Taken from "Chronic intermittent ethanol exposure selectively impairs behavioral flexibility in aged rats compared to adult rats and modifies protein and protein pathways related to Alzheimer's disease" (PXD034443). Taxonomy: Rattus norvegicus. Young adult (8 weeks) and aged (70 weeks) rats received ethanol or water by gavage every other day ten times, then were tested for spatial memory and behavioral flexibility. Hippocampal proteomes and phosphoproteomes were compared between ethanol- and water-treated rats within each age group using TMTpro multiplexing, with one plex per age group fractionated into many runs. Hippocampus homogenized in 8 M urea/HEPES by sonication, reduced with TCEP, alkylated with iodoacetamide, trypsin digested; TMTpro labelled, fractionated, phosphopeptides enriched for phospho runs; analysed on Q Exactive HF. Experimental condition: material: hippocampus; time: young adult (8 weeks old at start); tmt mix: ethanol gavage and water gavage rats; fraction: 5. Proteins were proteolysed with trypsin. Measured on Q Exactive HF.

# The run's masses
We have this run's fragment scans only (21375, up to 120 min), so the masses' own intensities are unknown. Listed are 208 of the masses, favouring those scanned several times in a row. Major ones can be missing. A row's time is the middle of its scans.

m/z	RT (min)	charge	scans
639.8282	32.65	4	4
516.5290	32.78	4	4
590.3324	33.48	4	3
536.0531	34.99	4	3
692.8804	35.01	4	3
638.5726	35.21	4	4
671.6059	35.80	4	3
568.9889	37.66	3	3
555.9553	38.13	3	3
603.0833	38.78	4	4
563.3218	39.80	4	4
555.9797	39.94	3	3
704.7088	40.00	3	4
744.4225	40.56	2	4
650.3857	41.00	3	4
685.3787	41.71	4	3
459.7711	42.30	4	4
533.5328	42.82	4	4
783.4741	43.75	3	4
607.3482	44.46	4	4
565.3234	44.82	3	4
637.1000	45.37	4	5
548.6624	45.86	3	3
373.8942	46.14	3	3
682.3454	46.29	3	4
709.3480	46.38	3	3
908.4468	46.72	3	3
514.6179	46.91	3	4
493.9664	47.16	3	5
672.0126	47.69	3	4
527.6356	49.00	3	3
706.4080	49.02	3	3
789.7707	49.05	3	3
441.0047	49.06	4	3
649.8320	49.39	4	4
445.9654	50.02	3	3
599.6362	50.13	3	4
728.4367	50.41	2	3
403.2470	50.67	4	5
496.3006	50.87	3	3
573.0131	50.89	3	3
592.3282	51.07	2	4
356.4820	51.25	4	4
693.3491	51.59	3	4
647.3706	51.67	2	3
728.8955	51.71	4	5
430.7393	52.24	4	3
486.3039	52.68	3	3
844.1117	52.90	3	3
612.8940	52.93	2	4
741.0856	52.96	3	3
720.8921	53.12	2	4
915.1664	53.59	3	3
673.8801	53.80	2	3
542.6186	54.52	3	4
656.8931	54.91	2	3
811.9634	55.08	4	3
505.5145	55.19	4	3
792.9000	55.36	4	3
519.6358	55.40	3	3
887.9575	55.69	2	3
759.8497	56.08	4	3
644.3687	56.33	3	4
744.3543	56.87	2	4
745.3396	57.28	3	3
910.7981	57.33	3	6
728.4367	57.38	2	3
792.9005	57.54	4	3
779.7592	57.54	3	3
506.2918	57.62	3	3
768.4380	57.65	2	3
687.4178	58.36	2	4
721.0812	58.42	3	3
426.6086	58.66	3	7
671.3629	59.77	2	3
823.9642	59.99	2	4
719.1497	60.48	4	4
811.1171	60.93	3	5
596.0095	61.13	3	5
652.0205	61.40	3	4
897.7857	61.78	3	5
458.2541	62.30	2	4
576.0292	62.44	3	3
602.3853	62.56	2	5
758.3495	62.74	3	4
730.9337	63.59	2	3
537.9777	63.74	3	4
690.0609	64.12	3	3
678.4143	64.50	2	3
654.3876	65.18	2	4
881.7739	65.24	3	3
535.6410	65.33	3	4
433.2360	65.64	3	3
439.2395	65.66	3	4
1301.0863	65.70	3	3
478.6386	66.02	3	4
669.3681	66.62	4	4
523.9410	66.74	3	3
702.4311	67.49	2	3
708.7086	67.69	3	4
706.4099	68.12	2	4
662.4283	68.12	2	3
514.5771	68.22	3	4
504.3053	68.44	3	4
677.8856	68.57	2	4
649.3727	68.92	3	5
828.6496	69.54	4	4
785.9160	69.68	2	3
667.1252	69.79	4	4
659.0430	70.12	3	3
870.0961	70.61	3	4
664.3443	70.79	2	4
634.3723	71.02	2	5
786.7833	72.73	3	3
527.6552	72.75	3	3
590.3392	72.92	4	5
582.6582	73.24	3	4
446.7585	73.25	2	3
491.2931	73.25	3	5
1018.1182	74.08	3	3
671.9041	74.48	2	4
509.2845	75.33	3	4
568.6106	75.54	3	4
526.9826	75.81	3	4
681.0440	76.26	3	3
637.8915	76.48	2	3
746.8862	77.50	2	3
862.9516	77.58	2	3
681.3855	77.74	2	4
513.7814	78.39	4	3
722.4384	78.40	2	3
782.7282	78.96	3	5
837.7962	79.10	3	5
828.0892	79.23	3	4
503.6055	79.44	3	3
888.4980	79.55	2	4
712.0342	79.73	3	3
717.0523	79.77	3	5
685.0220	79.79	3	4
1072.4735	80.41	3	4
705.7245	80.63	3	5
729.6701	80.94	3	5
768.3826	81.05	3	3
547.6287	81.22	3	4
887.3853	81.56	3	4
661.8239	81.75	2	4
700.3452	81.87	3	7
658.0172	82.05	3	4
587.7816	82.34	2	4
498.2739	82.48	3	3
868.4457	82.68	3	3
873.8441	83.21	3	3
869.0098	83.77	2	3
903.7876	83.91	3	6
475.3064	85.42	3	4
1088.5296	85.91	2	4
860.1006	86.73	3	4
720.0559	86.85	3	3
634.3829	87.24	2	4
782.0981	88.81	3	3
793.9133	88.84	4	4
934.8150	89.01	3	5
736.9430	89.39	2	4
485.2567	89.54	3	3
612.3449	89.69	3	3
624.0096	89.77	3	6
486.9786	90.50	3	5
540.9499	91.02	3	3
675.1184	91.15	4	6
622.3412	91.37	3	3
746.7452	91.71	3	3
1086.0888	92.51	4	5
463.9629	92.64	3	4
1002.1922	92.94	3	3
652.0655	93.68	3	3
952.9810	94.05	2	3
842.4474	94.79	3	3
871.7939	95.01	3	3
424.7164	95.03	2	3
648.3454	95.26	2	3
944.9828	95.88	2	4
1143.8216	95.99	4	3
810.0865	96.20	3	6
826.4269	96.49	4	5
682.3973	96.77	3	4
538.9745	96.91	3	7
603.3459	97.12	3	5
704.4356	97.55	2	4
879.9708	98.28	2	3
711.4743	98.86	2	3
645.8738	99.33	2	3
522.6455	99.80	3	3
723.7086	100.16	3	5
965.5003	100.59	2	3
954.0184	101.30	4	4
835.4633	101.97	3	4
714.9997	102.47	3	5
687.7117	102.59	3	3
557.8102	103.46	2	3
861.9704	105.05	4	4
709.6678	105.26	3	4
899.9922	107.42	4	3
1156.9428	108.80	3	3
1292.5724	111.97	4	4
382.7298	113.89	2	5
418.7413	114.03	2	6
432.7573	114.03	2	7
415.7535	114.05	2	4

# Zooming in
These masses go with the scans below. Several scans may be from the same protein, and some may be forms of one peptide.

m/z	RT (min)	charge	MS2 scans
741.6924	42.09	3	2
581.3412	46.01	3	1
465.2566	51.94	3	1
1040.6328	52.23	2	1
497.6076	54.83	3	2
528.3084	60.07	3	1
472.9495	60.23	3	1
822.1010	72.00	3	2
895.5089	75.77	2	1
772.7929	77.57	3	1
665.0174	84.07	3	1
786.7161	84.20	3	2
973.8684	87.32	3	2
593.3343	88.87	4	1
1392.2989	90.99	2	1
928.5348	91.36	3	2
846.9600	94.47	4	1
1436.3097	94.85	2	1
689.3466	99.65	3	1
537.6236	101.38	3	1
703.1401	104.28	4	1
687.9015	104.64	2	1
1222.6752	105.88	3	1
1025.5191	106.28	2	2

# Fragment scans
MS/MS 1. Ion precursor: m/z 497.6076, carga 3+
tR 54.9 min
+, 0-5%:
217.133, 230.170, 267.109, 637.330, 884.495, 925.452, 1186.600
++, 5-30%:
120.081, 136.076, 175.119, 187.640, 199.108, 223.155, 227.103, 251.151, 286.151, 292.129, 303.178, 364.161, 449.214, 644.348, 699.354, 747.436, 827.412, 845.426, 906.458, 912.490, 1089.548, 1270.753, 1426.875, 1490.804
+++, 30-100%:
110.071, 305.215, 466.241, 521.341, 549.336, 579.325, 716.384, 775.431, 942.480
Suggested sequence: [+304.2071]-PFPEHLYQR
Match confidence: very high, 99%
Source protein: Dihydropyrimidinase-related protein 1 (Crmp1, Q62950)
Assignments:
110.071 imm. H
120.081 imm. F
136.076 imm. Y
175.119 y1
199.108 int(PE-CO)
223.155 int(HL-CO)
227.103 int(PE)
251.151 int(HL)
267.109 int(EH)
286.151 y2-NH3
292.129 int(YQ)
303.178 y2
305.215 tag ion
364.161 int(PEH)
449.214 y3-NH3
466.241 y3
521.341 a2
549.336 b2
579.325 y4
699.354 y5-NH3
716.384 y5
747.436 a4
775.431 b4
827.412 y6-H2O
845.426 y6
884.495 a5
912.490 b5
925.452 y7-NH3
942.480 y7
1089.548 y8
1490.804 precursor

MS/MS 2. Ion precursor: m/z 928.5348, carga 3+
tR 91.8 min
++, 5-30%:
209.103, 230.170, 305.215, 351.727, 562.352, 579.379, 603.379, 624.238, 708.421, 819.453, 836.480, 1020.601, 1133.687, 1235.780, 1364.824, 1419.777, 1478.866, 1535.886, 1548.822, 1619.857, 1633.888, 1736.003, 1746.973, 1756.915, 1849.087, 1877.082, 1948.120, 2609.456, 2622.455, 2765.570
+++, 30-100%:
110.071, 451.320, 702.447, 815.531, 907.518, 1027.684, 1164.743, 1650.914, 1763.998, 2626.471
Suggested sequence: [+304.2071]-GLGAVILVHAENGDLIAQEQK[+304.2071]
Match confidence: very high, 99%
Source protein: Dihydropyrimidinase-related protein 1 (Crmp1, Q62950)
Assignments:
110.071 imm. H
209.103 int(HA)
305.215 tag ion
451.320 y1
562.352 y2-NH3
579.379 y2
603.379 b4
702.447 b5
708.421 y3
815.531 b6
819.453 y4-NH3
836.480 y4
907.518 y5
1020.601 y6
1027.684 b8
1133.687 y7
1164.743 b9
1235.780 b10
1364.824 b11
1419.777 y10
1478.866 b12
1535.886 b13
1548.822 y11
1619.857 y12
1633.888 b14-NH3
1650.914 b14
1736.003 a15
1746.973 b15-NH3
1756.915 y13
1763.998 b15
1849.087 a16
1877.082 b16
1948.120 b17

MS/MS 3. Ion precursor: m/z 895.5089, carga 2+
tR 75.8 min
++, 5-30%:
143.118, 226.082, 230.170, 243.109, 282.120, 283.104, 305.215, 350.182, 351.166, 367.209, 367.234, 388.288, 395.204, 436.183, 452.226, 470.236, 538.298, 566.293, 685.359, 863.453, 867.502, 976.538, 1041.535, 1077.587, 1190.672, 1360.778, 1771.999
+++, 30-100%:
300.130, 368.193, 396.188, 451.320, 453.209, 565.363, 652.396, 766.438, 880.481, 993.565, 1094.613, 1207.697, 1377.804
Suggested sequence: QNGIGILTLNNSNK[+304.2071]
Match confidence: very high, 99%
Source protein: Ethylmalonyl-CoA decarboxylase (Echdc1, Q6AYG5)
Assignments:
226.082 b2-NH3
243.109 b2
282.120 b3-H2O
283.104 b3-NH3
300.130 b3
305.215 tag ion
395.204 b4-H2O
396.188 b4-NH3
451.320 y1
452.226 b5-H2O
453.209 b5-NH3
470.236 b5
565.363 y2
566.293 b6-NH3
652.396 y3
766.438 y4
863.453 y5-NH3
880.481 y5
976.538 y6-NH3
993.565 y6
1077.587 y7-NH3
1094.613 y7
1190.672 y8-NH3
1207.697 y8
1360.778 y10-NH3
1377.804 y10

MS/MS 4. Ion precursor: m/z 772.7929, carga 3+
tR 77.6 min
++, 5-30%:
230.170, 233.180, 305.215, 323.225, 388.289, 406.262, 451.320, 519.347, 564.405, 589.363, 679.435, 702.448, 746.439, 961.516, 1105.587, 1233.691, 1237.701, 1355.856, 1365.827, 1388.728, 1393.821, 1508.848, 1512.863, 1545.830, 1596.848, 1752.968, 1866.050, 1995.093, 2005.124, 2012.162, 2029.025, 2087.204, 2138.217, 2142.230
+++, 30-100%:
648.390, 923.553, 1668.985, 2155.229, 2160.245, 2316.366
Suggested sequence: [+304.2071]-TLEPSEK[+304.2071]PFDLK[+304.2071]
Match confidence: very high, 99%
Source protein: Coatomer subunit gamma-1 (Copg1, Q4AEF8)
Assignments:
305.215 tag ion
406.262 b1
451.320 y1
519.347 b2
564.405 y2
648.390 b3
679.435 y3
746.439 int(PSEK[+304.2071])
923.553 y5
961.516 b6
1355.856 y6
1365.827 a7
1393.821 b7
1668.985 y9
1752.968 b10
1866.050 b11
2316.366 precursor

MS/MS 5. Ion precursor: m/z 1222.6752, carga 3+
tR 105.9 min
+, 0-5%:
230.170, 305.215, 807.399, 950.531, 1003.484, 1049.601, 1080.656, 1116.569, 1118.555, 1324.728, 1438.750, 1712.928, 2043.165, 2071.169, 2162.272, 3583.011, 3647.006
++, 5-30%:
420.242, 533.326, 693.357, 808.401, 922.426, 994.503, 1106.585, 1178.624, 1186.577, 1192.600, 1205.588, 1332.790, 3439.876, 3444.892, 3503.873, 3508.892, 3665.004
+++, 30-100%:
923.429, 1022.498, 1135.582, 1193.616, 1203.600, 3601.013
Suggested sequence: [+304.2071]-VK[+304.2071]EDEDDK[+304.2071]TVM[+15.9949]DLAVVLFETATLR
Match confidence: low, 60%
Could also be: something unlisted [low, 40%]
Source protein: Endoplasmin (Hsp90b1, Q66HD0), if the peptide is right
Assignments:
305.215 tag ion
950.531 y8
1049.601 y9
1080.656 b4
1324.728 b6
1332.790 y12

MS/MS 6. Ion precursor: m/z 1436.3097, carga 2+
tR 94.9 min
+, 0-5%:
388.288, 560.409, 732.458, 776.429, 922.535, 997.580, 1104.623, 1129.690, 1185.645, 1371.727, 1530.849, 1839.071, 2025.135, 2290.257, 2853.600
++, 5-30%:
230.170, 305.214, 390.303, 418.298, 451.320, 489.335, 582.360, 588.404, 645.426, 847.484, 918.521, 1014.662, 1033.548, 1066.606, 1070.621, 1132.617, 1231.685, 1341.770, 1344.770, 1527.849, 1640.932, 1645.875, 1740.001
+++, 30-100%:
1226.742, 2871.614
Suggested sequence: [+304.2071]-IAVGSDADVVIWDPDK[+304.2071]MK[+304.2071]
Match confidence: very high, 99%
Source protein: Dihydropyrimidinase-related protein 1 (Crmp1, Q62950)
Assignments:
305.214 tag ion
390.303 a1
418.298 b1
451.320 y1
489.335 b2
560.409 a3
582.360 y2
588.404 b3
645.426 b4
732.458 b5
776.429 int(PDK[+304.2071]M)
847.484 b6
918.521 b7
1014.662 y3
1033.548 b8
1104.623 a9
1129.690 y4
1132.617 b9
1226.742 y5
1231.685 b10
1341.770 y6
1344.770 b11
1527.849 y7
1530.849 b12
1640.932 y8
1645.875 b13
1740.001 y9
1839.071 y10
2025.135 y12
2290.257 b16
2871.614 precursor

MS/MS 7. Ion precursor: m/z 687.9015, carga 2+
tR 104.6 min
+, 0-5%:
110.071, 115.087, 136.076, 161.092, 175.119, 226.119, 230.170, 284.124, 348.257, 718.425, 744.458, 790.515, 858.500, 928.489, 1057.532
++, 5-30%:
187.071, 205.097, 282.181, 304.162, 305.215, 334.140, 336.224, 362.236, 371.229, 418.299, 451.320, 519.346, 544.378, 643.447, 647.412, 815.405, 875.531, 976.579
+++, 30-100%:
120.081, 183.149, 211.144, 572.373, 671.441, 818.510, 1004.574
Suggested sequence: [+304.2071]-GPLVFGEPIAA
Match confidence: very high, 99%
Source protein: Dihydropyrimidinase-related protein 1 (Crmp1, Q62950)
Assignments:
120.081 imm. F
161.092 y2
183.149 int(PL-CO)
187.071 int(GE)
205.097 int(FG)
211.144 int(PL)
282.181 int(PIA)
284.124 int(GEP)
305.215 tag ion
334.140 int(FGE)
362.236 b1
371.229 y4
544.378 a3
572.373 b3
643.447 a4
671.441 b4
790.515 a5
818.510 b5
875.531 b6
976.579 a7
1004.574 b7

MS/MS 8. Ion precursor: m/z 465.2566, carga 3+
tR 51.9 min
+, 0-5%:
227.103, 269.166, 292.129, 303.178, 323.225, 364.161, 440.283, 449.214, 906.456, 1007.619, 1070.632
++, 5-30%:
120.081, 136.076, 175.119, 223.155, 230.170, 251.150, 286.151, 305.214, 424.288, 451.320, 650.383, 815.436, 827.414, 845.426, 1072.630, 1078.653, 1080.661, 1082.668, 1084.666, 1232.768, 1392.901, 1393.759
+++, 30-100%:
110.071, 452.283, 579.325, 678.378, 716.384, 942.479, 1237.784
Compared with scan 1, the neutral mass is about 97.05 Da lighter. The peaks in common include that scan's y1, y2, y4, y5, y6 and y7. Shifted by that mass: that scan's b2 to 452.283 (b1 here), b4 to 678.378 (b3 here), b5 to 815.436 (b4 here).
Suggested sequence: [+304.2071]-FPEHLYQR
Match confidence: very high, 99%
Source protein: Dihydropyrimidinase-related protein 1 (Crmp1, Q62950)
Assignments:
110.071 imm. H
120.081 imm. F
136.076 imm. Y
175.119 y1
223.155 int(HL-CO)
227.103 int(PE)
251.150 int(HL)
286.151 y2-NH3
292.129 int(YQ)
303.178 y2
305.214 tag ion
364.161 int(PEH)
424.288 a1
449.214 y3-NH3
452.283 b1
579.325 y4
650.383 a3
678.378 b3
716.384 y5
815.436 b4
827.414 y6-H2O
845.426 y6
942.479 y7
1393.759 precursor

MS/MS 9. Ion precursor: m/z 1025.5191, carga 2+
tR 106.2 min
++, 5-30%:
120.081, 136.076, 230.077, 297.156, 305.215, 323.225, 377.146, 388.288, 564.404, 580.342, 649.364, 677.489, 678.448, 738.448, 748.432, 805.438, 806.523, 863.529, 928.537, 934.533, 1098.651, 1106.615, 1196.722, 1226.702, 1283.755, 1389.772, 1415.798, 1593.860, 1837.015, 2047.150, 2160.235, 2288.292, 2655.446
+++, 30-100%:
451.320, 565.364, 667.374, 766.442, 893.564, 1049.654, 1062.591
Suggested sequence: NDFMGAMSFGVSELLK[+304.2071]
Match confidence: very high, 99%
Source protein: Protein kinase C gamma type (Prkcg, P63319)
Assignments:
120.081 imm. F
230.077 b2
305.215 tag ion
377.146 b3
451.320 y1
564.404 y2
677.489 y3
893.564 y5
1049.654 y7
1196.722 y8
1283.755 y9

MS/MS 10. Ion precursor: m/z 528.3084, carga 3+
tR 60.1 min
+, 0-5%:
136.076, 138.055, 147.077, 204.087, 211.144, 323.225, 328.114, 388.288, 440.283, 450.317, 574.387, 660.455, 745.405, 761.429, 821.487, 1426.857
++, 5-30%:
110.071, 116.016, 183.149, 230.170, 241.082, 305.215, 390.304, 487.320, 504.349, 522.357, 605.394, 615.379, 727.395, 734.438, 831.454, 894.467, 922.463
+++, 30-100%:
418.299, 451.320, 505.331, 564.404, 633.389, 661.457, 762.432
Suggested sequence: [+304.2071]-LSQEC[+57.0215]PIK[+304.2071]
Match confidence: very high, 99%
Source protein: eIF5-mimic protein 1 (Bzw2, Q9WTT7)
Assignments:
183.149 int(PI-CO)
211.144 int(PI)
305.215 tag ion
390.304 a1
418.299 b1
451.320 y1
487.320 b2-H2O
505.331 b2
564.404 y2
605.394 a3
615.379 b3-H2O
633.389 b3
661.457 y3
734.438 a4
745.405 b4-NH3
762.432 b4
821.487 y4
894.467 a5
922.463 b5

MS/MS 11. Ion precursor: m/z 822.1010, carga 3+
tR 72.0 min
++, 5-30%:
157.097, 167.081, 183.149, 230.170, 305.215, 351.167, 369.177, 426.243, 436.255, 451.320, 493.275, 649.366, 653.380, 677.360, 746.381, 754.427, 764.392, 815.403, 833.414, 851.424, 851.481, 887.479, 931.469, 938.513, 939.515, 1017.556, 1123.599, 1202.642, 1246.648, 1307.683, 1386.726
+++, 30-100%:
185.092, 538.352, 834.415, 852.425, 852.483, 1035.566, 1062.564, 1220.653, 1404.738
Suggested sequence: [+304.2071]-MGPSSSPIPSPSPSPTDSK[+304.2071]
Match confidence: very high, 99%
Source protein: Protein kinase C gamma type (Prkcg, P63319)
Assignments:
305.215 tag ion
369.177 int(PSPS)
426.243 y5++
436.255 b1
451.320 y1
493.275 b2
538.352 y2
649.366 a4
653.380 y3
677.360 b4
746.381 b5-H2O
754.427 y4
764.392 b5
833.414 b6-H2O
851.424 b6
851.481 y5
938.513 y6
1017.556 y7-H2O
1035.566 y7

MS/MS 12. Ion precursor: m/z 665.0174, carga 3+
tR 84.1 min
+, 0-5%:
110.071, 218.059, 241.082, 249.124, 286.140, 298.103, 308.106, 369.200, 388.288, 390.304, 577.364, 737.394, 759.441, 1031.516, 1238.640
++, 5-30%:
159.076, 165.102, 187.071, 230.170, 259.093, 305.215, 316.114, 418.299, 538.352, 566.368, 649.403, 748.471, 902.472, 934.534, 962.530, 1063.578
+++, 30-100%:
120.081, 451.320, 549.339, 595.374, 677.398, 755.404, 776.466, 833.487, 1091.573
Suggested sequence: [+304.2071]-LMQVGEEFC[+57.0215]GSK[+304.2071]
Match confidence: very high, 99%
Source protein: Syndetin (Vps50, F1LSG8)
Assignments:
120.081 imm. F
159.076 int(GE-CO)
187.071 int(GE)
218.059 int(C[+57.0215]G)
241.082 int(EE-H2O)
259.093 int(EE)
286.140 int(VGE)
298.103 int(GEE-H2O)
305.215 tag ion
308.106 int(FC[+57.0215])
316.114 int(GEE)
369.200 y4-H2O++
390.304 a1
418.299 b1
451.320 y1
538.352 y2
549.339 b2
577.364 y3-H2O
595.374 y3
649.403 a3
677.398 b3
737.394 y4-H2O
748.471 a4
755.404 y4
759.441 b4-NH3
776.466 b4
833.487 b5
902.472 y5
934.534 a6
962.530 b6
1031.516 y6
1063.578 a7
1091.573 b7
1238.640 b8

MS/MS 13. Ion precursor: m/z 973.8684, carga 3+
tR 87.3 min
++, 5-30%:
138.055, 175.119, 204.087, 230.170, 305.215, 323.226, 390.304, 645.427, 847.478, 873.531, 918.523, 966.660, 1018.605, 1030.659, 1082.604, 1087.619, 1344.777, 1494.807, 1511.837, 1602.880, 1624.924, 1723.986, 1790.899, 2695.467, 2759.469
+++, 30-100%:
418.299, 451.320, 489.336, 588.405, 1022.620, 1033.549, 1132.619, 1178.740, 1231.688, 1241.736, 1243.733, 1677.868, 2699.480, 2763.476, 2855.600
Compared with scan 6, the neutral mass is about 47.98 Da heavier. The peaks in common include scan 6's b4, b6, b7, b8, b9, b10, b11 and y1.
Suggested sequence: [+304.2071]-IAVGSDADVVIW[+31.9898]DPDK[+304.2071]M[+15.9949]K[+304.2071]
Match confidence: high, 85%
Could also be: something unlisted [very low, 15%]
Source protein: Dihydropyrimidinase-related protein 1 (Crmp1, Q62950)
Assignments:
305.215 tag ion
390.304 a1
418.299 b1
451.320 y1
489.336 b2
588.405 b3
645.427 b4
847.478 b6
918.523 b7
966.660 y3-CH4SO
1030.659 y3
1033.549 b8
1132.619 b9
1178.740 y5-CH4SO
1231.688 b10
1344.777 b11
1511.837 y7-CH4SO
1624.924 y8-CH4SO
1677.868 b13
1723.986 y9-CH4SO

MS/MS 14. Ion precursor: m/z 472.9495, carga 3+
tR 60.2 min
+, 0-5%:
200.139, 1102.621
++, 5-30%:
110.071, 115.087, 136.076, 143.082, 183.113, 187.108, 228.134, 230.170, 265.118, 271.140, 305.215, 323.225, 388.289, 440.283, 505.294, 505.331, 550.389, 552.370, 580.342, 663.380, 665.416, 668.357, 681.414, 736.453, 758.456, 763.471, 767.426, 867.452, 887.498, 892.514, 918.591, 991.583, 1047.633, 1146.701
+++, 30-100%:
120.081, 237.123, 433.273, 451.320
Suggested sequence: [+304.2071]-QFTADVK[+304.2071]
Match confidence: very high, 99%
Source protein: Protein SGT1 homolog (Sugt1, B0BN85)
Assignments:
120.081 imm. F
305.215 tag ion
433.273 b1
451.320 y1
550.389 y2
580.342 b2
663.380 b3-H2O
665.416 y3
736.453 y4
867.452 b5

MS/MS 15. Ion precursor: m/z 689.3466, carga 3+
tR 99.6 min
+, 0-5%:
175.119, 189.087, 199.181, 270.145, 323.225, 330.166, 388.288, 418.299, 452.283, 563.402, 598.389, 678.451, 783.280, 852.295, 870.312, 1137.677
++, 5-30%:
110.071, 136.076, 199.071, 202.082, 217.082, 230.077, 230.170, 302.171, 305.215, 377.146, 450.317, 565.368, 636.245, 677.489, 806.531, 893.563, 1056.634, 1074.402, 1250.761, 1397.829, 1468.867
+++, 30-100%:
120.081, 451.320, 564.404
Relative to scan 9, this peptide measures about 15.99 Da heavier. The peaks in common include scan 9's b2, b3, y1, y2, y3 and y5.
Suggested sequence: NDFMGAM[+15.9949]SFGVSELLK[+304.2071]
Match confidence: high, 95%
Source protein: Protein kinase C gamma type (Prkcg, P63319)
Assignments:
120.081 imm. F
189.087 int(SE-CO)
199.071 int(SE-H2O)
202.082 a2
217.082 int(SE)
230.077 b2
305.215 tag ion
330.166 int(SEL)
377.146 b3
451.320 y1
564.404 y2
636.245 b6
677.489 y3
783.280 b7
806.531 y4
852.295 b8-H2O
870.312 b8
893.563 y5
1074.402 b10

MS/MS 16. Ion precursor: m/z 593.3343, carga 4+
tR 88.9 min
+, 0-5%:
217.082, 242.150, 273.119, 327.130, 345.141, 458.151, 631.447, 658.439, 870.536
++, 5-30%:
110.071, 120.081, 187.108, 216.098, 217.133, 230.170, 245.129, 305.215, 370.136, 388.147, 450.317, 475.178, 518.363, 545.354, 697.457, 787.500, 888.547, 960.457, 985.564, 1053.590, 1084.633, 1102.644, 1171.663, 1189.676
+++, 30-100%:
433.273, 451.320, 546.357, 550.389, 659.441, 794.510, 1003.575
Suggested sequence: [+304.2071]-QLLQTDVSQGSDPFVK[+304.2071]
Match confidence: very high, 99%
Source protein: Synaptotagmin-17 (Syt17, Q62807)
Assignments:
120.081 imm. F
187.108 int(VS)
216.098 int(SQ)
217.082 int(TD)
217.133 int(PF-CO)
242.150 int(LQ)
245.129 int(PF)
273.119 int(SQG)
305.215 tag ion
327.130 int(QTD-H2O)
345.141 int(QTD)
388.147 int(QGSD)
433.273 b1
451.320 y1
518.363 a2
546.357 b2
550.389 y2
631.447 a3
659.441 b3
697.457 y3
787.500 b4
794.510 y4
870.536 b5-H2O
888.547 b5
985.564 b6-H2O
1003.575 b6
1053.590 y7
1084.633 b7-H2O
1102.644 b7
1171.663 b8-H2O
1189.676 b8

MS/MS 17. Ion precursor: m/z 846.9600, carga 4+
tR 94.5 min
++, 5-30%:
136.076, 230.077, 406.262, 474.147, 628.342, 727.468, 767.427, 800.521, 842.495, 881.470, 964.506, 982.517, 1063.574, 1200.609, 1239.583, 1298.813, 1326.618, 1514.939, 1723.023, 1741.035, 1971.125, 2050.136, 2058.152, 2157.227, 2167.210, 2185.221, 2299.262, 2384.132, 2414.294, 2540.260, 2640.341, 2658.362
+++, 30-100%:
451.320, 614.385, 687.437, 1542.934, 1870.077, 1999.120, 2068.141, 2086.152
Suggested sequence: [+304.2071]-TPIALATGIRPFPTEESVNDEDIYK[+304.2071]
Match confidence: very high, 99%
Source protein: Vav guanine nucleotide exchange factor 3 (Vav3, F1LWB1)
Assignments:
136.076 imm. Y
230.077 int(ND)
406.262 b1
451.320 y1
474.147 int(NDED)
614.385 y2
687.437 b4
727.468 y3
800.521 b5
842.495 y4
1200.609 y7
1298.813 b10
1514.939 a12
1542.934 b12
1723.023 b14-H2O
1741.035 b14
1870.077 b15
1971.125 a16
1999.120 b16
2058.152 a17
2068.141 b17-H2O
2086.152 b17
2157.227 a18
2167.210 b18-H2O
2185.221 b18
2299.262 b19
2414.294 b20
2640.341 b22-H2O
2658.362 b22

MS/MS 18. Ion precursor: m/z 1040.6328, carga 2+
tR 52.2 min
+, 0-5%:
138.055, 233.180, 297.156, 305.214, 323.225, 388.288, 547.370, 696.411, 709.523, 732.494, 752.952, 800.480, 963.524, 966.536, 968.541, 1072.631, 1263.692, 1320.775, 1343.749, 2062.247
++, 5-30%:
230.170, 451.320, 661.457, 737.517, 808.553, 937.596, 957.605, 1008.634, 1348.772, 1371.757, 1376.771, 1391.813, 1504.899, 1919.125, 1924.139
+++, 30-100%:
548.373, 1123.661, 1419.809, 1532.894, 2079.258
Suggested sequence: [+304.2071]-K[+304.2071]AEADPQAIPK[+304.2071]
Match confidence: very high, 99%
Source protein: Methyl-CpG-binding protein 2 (Mecp2, Q00566)
Assignments:
297.156 int(PQA)
305.214 tag ion
451.320 y1
548.373 y2
661.457 y3
709.523 a1
732.494 y4
737.517 b1
808.553 b2
937.596 b3
957.605 y6
1008.634 b4
1072.631 y7
1123.661 b5
1320.775 a7
1343.749 y10
1348.772 b7
1391.813 a8
1419.809 b8
1504.899 a9
1532.894 b9

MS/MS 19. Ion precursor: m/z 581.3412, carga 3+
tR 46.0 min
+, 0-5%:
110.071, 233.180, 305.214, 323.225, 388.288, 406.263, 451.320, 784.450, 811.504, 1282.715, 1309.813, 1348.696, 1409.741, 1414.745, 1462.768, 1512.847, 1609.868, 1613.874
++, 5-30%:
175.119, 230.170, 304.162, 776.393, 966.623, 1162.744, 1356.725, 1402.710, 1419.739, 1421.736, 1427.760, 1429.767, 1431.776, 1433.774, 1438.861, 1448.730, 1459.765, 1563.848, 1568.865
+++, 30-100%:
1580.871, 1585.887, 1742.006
Suggested sequence: [+304.2071]-TQK[+304.2071]PVFEER
Match confidence: very high, 99%
Source protein: Synaptotagmin-17 (Syt17, Q62807)
Assignments:
175.119 y1
304.162 y2
305.214 tag ion
406.263 b1
776.393 y6
784.450 b8++
966.623 b3
1162.744 b5
1309.813 b6
1438.861 b7
1742.006 precursor

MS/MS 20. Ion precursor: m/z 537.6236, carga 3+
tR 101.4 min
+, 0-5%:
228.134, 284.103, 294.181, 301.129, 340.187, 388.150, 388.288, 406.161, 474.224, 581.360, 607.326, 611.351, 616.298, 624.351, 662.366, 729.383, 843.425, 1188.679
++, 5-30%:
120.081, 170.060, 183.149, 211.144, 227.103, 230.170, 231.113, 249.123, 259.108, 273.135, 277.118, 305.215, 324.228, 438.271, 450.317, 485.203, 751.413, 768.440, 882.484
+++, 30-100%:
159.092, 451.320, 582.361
Suggested sequence: EFEPLLNWMK[+304.2071]
Match confidence: very high, 99%
Source protein: Endoplasmin (Hsp90b1, Q66HD0)
Assignments:
120.081 imm. F
159.092 imm. W
183.149 int(PL-CO)
211.144 int(PL)
227.103 int(EP)
228.134 int(LN)
249.123 a2
259.108 b2-H2O
273.135 int(NW-CO)
277.118 b2
301.129 int(NW)
305.215 tag ion
324.228 int(PLL)
340.187 int(EPL)
388.150 b3-H2O
406.161 b3
438.271 int(PLLN)
451.320 y1
485.203 b4-H2O
582.361 y2
616.298 b5
624.351 int(PLLNW)
729.383 b6
751.413 y3-NH3
768.440 y3
843.425 b7
882.484 y4
1188.679 y7-NH3

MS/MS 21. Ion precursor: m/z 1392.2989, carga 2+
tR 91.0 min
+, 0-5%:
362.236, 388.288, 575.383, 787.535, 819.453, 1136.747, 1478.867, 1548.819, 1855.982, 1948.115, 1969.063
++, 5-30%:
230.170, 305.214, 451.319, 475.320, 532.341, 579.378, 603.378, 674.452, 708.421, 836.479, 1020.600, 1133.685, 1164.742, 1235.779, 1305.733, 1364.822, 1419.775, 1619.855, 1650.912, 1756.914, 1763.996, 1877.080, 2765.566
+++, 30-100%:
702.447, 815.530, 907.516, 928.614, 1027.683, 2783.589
The same neutral mass as scan 2, at another charge. The peaks in common include scan 2's y4, y5, y6, y7, y10, y11, y12 and y13.
Suggested sequence: [+304.2071]-GLGAVILVHAENGDLIAQEQK[+304.2071]
Match confidence: very high, 99%
Source protein: Dihydropyrimidinase-related protein 1 (Crmp1, Q62950)
Assignments:
305.214 tag ion
362.236 b1
451.319 y1
475.320 b2
532.341 b3
575.383 a4
579.378 y2
603.378 b4
674.452 a5
702.447 b5
708.421 y3
787.535 a6
815.530 b6
819.453 y4-NH3
836.479 y4
907.516 y5
928.614 b7
1020.600 y6
1027.683 b8
1133.685 y7
1136.747 a9
1164.742 b9
1235.779 b10
1305.733 y9
1364.822 b11
1419.775 y10
1478.867 b12
1548.819 y11
1619.855 y12
1650.912 b14
1756.914 y13
1763.996 b15
1855.982 y14
1877.080 b16
1948.115 b17
1969.063 y15
2783.589 precursor

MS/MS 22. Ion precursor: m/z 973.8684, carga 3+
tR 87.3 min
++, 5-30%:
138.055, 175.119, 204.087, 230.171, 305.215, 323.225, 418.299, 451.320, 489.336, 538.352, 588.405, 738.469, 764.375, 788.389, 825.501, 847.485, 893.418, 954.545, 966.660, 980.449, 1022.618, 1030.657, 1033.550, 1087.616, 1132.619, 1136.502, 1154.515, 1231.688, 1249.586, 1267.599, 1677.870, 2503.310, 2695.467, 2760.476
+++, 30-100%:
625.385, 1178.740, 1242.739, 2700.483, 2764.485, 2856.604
The same precursor as scan 13 and at about the same time. Recurring here: that scan's b3, b6, b8, b9, b10, b13, y1 and y3.
Suggested sequence: [+304.2071]-IAVGSDADVVIW[+31.9898]DPDK[+304.2071]M[+15.9949]K[+304.2071]
Match confidence: high, 85%
Could also be: something unlisted [very low, 15%]
Source protein: Dihydropyrimidinase-related protein 1 (Crmp1, Q62950)
Assignments:
305.215 tag ion
418.299 b1
451.320 y1
489.336 b2
588.405 b3
847.485 b6
966.660 y3-CH4SO
1030.657 y3
1033.550 b8
1132.619 b9
1178.740 y5-CH4SO
1231.688 b10
1242.739 y5
1677.870 b13

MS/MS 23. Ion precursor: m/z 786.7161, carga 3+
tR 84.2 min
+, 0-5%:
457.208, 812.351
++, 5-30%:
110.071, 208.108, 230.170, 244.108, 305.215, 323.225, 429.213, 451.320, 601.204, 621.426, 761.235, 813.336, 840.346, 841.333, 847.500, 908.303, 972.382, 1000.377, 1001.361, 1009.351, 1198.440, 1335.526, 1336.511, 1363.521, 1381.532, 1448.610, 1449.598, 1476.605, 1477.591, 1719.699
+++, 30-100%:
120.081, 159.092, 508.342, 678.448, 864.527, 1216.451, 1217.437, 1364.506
Suggested sequence: QPTFC[+57.0215]SHC[+57.0215]TDFIWGIGK[+304.2071]
Match confidence: high, 90%
Source protein: Protein kinase C gamma type (Prkcg, P63319)
Assignments:
110.071 imm. H
120.081 imm. F
159.092 imm. W
208.108 b2-H2O
244.108 int(WG)
305.215 tag ion
451.320 y1
457.208 b4-NH3
508.342 y2
621.426 y3
678.448 y4
840.346 b7-H2O
841.333 b7-NH3
847.500 y5-NH3
864.527 y5
1000.377 b8-H2O
1001.361 b8-NH3
1216.451 b10-H2O
1217.437 b10-NH3
1363.521 b11-H2O
1364.506 b11-NH3
1381.532 b11
1476.605 b12-H2O
1477.591 b12-NH3
1719.699 b14-H2O

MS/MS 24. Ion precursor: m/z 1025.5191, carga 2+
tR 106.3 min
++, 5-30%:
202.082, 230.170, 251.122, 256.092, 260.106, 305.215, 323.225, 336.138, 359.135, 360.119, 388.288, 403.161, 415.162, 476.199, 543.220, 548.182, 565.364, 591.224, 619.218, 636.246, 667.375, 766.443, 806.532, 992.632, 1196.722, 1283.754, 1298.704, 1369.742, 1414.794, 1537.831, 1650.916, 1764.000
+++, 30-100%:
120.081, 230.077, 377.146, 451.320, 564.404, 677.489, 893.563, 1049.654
Same precursor as scan 9 and at about the same time. The peaks in common include scan 9's b3, y1, y2, y3, y5, y7, y8 and y9.
Suggested sequence: NDFMGAMSFGVSELLK[+304.2071]
Match confidence: very high, 99%
Source protein: Protein kinase C gamma type (Prkcg, P63319)
Assignments:
120.081 imm. F
202.082 a2
230.077 b2
260.106 int(MGA)
305.215 tag ion
336.138 int(FMG)
359.135 b3-H2O
360.119 b3-NH3
377.146 b3
451.320 y1
548.182 b5-NH3
564.404 y2
619.218 b6-NH3
636.246 b6
677.489 y3
806.532 y4
893.563 y5
992.632 y6
1049.654 y7
1196.722 y8
1283.754 y9
1414.794 y10

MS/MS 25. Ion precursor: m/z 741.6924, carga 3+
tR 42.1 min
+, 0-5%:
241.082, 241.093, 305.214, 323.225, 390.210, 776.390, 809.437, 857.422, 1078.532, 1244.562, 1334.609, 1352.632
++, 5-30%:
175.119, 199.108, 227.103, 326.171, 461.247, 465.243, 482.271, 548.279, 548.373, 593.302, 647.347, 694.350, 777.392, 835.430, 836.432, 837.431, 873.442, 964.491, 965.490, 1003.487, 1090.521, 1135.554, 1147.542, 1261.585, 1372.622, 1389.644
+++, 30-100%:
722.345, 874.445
Suggested sequence: [+304.2071]-C[+57.0215]QEIQNGSEPEVSASQR
Match confidence: very high, 99%
Source protein: Protein SGT1 homolog (Sugt1, B0BN85)
Assignments:
175.119 y1
199.108 int(EP-CO)
227.103 int(EP)
305.214 tag ion
326.171 int(PEV)
390.210 y3
461.247 y4
465.243 b1
548.279 y5
593.302 b2
647.347 y6
694.350 a3
722.345 b3
776.390 y7
835.430 b4
873.442 y8

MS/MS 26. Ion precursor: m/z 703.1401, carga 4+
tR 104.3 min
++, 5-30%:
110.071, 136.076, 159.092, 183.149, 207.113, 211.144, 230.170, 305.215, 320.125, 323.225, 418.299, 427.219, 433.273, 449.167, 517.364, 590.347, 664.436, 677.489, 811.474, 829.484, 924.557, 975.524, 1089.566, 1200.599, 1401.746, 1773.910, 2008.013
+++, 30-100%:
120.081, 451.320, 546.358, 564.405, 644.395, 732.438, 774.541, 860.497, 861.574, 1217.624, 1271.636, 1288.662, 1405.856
Suggested sequence: [+304.2071]-QIWQDNQALFGDEVSPLLK[+304.2071]
Match confidence: very high, 99%
Source protein: Negative elongation factor complex member B (Nelfb, D4ACV0)
Assignments:
120.081 imm. F
159.092 imm. W
183.149 int(PL-CO)
211.144 int(PL)
305.215 tag ion
320.125 int(FGD)
433.273 b1
449.167 int(FGDE)
451.320 y1
546.358 b2
564.405 y2
677.489 y3
732.438 b3
774.541 y4
860.497 b4
861.574 y5
975.524 b5
1089.566 b6
1200.599 b7-NH3
1217.624 b7
1271.636 b8-NH3
1288.662 b8
1401.746 b9

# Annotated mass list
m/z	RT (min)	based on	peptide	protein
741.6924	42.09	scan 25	[+304.2071]-C[+57.0215]QEIQNGSEPEVSASQR	Sugt1
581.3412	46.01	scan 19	[+304.2071]-TQK[+304.2071]PVFEER	Syt17
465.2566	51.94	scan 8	[+304.2071]-FPEHLYQR	Crmp1
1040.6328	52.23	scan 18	[+304.2071]-K[+304.2071]AEADPQAIPK[+304.2071]	Mecp2
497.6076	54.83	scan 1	[+304.2071]-PFPEHLYQR	Crmp1
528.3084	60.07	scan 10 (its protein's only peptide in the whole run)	[+304.2071]-LSQEC[+57.0215]PIK[+304.2071]	Bzw2 (rests on one peptide)
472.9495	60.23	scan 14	[+304.2071]-QFTADVK[+304.2071]	Sugt1
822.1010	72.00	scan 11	[+304.2071]-MGPSSSPIPSPSPSPTDSK[+304.2071]	Prkcg
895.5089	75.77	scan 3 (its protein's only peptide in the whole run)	QNGIGILTLNNSNK[+304.2071]	Echdc1 (rests on one peptide)
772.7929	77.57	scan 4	[+304.2071]-TLEPSEK[+304.2071]PFDLK[+304.2071]	Copg1
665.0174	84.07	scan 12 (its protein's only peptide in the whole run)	[+304.2071]-LMQVGEEFC[+57.0215]GSK[+304.2071]	Vps50 (rests on one peptide)
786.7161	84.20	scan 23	QPTFC[+57.0215]SHC[+57.0215]TDFIWGIGK[+304.2071]	Prkcg
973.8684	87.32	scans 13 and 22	[+304.2071]-IAVGSDADVVIW[+31.9898]DPDK[+304.2071]M[+15.9949]K[+304.2071]	Crmp1
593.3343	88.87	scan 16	[+304.2071]-QLLQTDVSQGSDPFVK[+304.2071]	Syt17
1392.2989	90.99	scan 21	[+304.2071]-GLGAVILVHAENGDLIAQEQK[+304.2071]	Crmp1
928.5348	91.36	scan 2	[+304.2071]-GLGAVILVHAENGDLIAQEQK[+304.2071]	Crmp1
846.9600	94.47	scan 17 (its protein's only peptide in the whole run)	[+304.2071]-TPIALATGIRPFPTEESVNDEDIYK[+304.2071]	Vav3 (rests on one peptide)
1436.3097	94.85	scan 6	[+304.2071]-IAVGSDADVVIWDPDK[+304.2071]MK[+304.2071]	Crmp1
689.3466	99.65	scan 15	NDFMGAM[+15.9949]SFGVSELLK[+304.2071]	Prkcg
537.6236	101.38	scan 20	EFEPLLNWMK[+304.2071]	Hsp90b1
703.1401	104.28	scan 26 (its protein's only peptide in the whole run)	[+304.2071]-QIWQDNQALFGDEVSPLLK[+304.2071]	Nelfb (rests on one peptide)
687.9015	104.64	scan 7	[+304.2071]-GPLVFGEPIAA	Crmp1
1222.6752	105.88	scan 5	[+304.2071]-VK[+304.2071]EDEDDK[+304.2071]TVM[+15.9949]DLAVVLFETATLR (uncertain)	Hsp90b1, if the peptide is right
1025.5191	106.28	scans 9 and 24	NDFMGAMSFGVSELLK[+304.2071]	Prkcg

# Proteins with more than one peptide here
- Scans 1, 2, 6, 7, 8, 13, 21 and 22: 5 peptides of Dihydropyrimidinase-related protein 1 (Crmp1, Q62950). These scans cover residues 190-210, 271-281, 401-418 and 473-481 of its 572 residues.
- Scans 9, 11, 15, 23 and 24: 3 peptides of Protein kinase C gamma type (Prkcg, P63319). These scans cover residues 45-61, 253-268 and 317-335 of its 697 residues.
- Scans 14 and 25: 2 peptides of Protein SGT1 homolog (Sugt1, B0BN85). These scans cover residues 122-138 and 239-245 of its 336 residues.
- Scans 16 and 19: 2 peptides of Synaptotagmin-17 (Syt17, Q62807). These scans cover residues 251-259 and 347-362 of its 474 residues.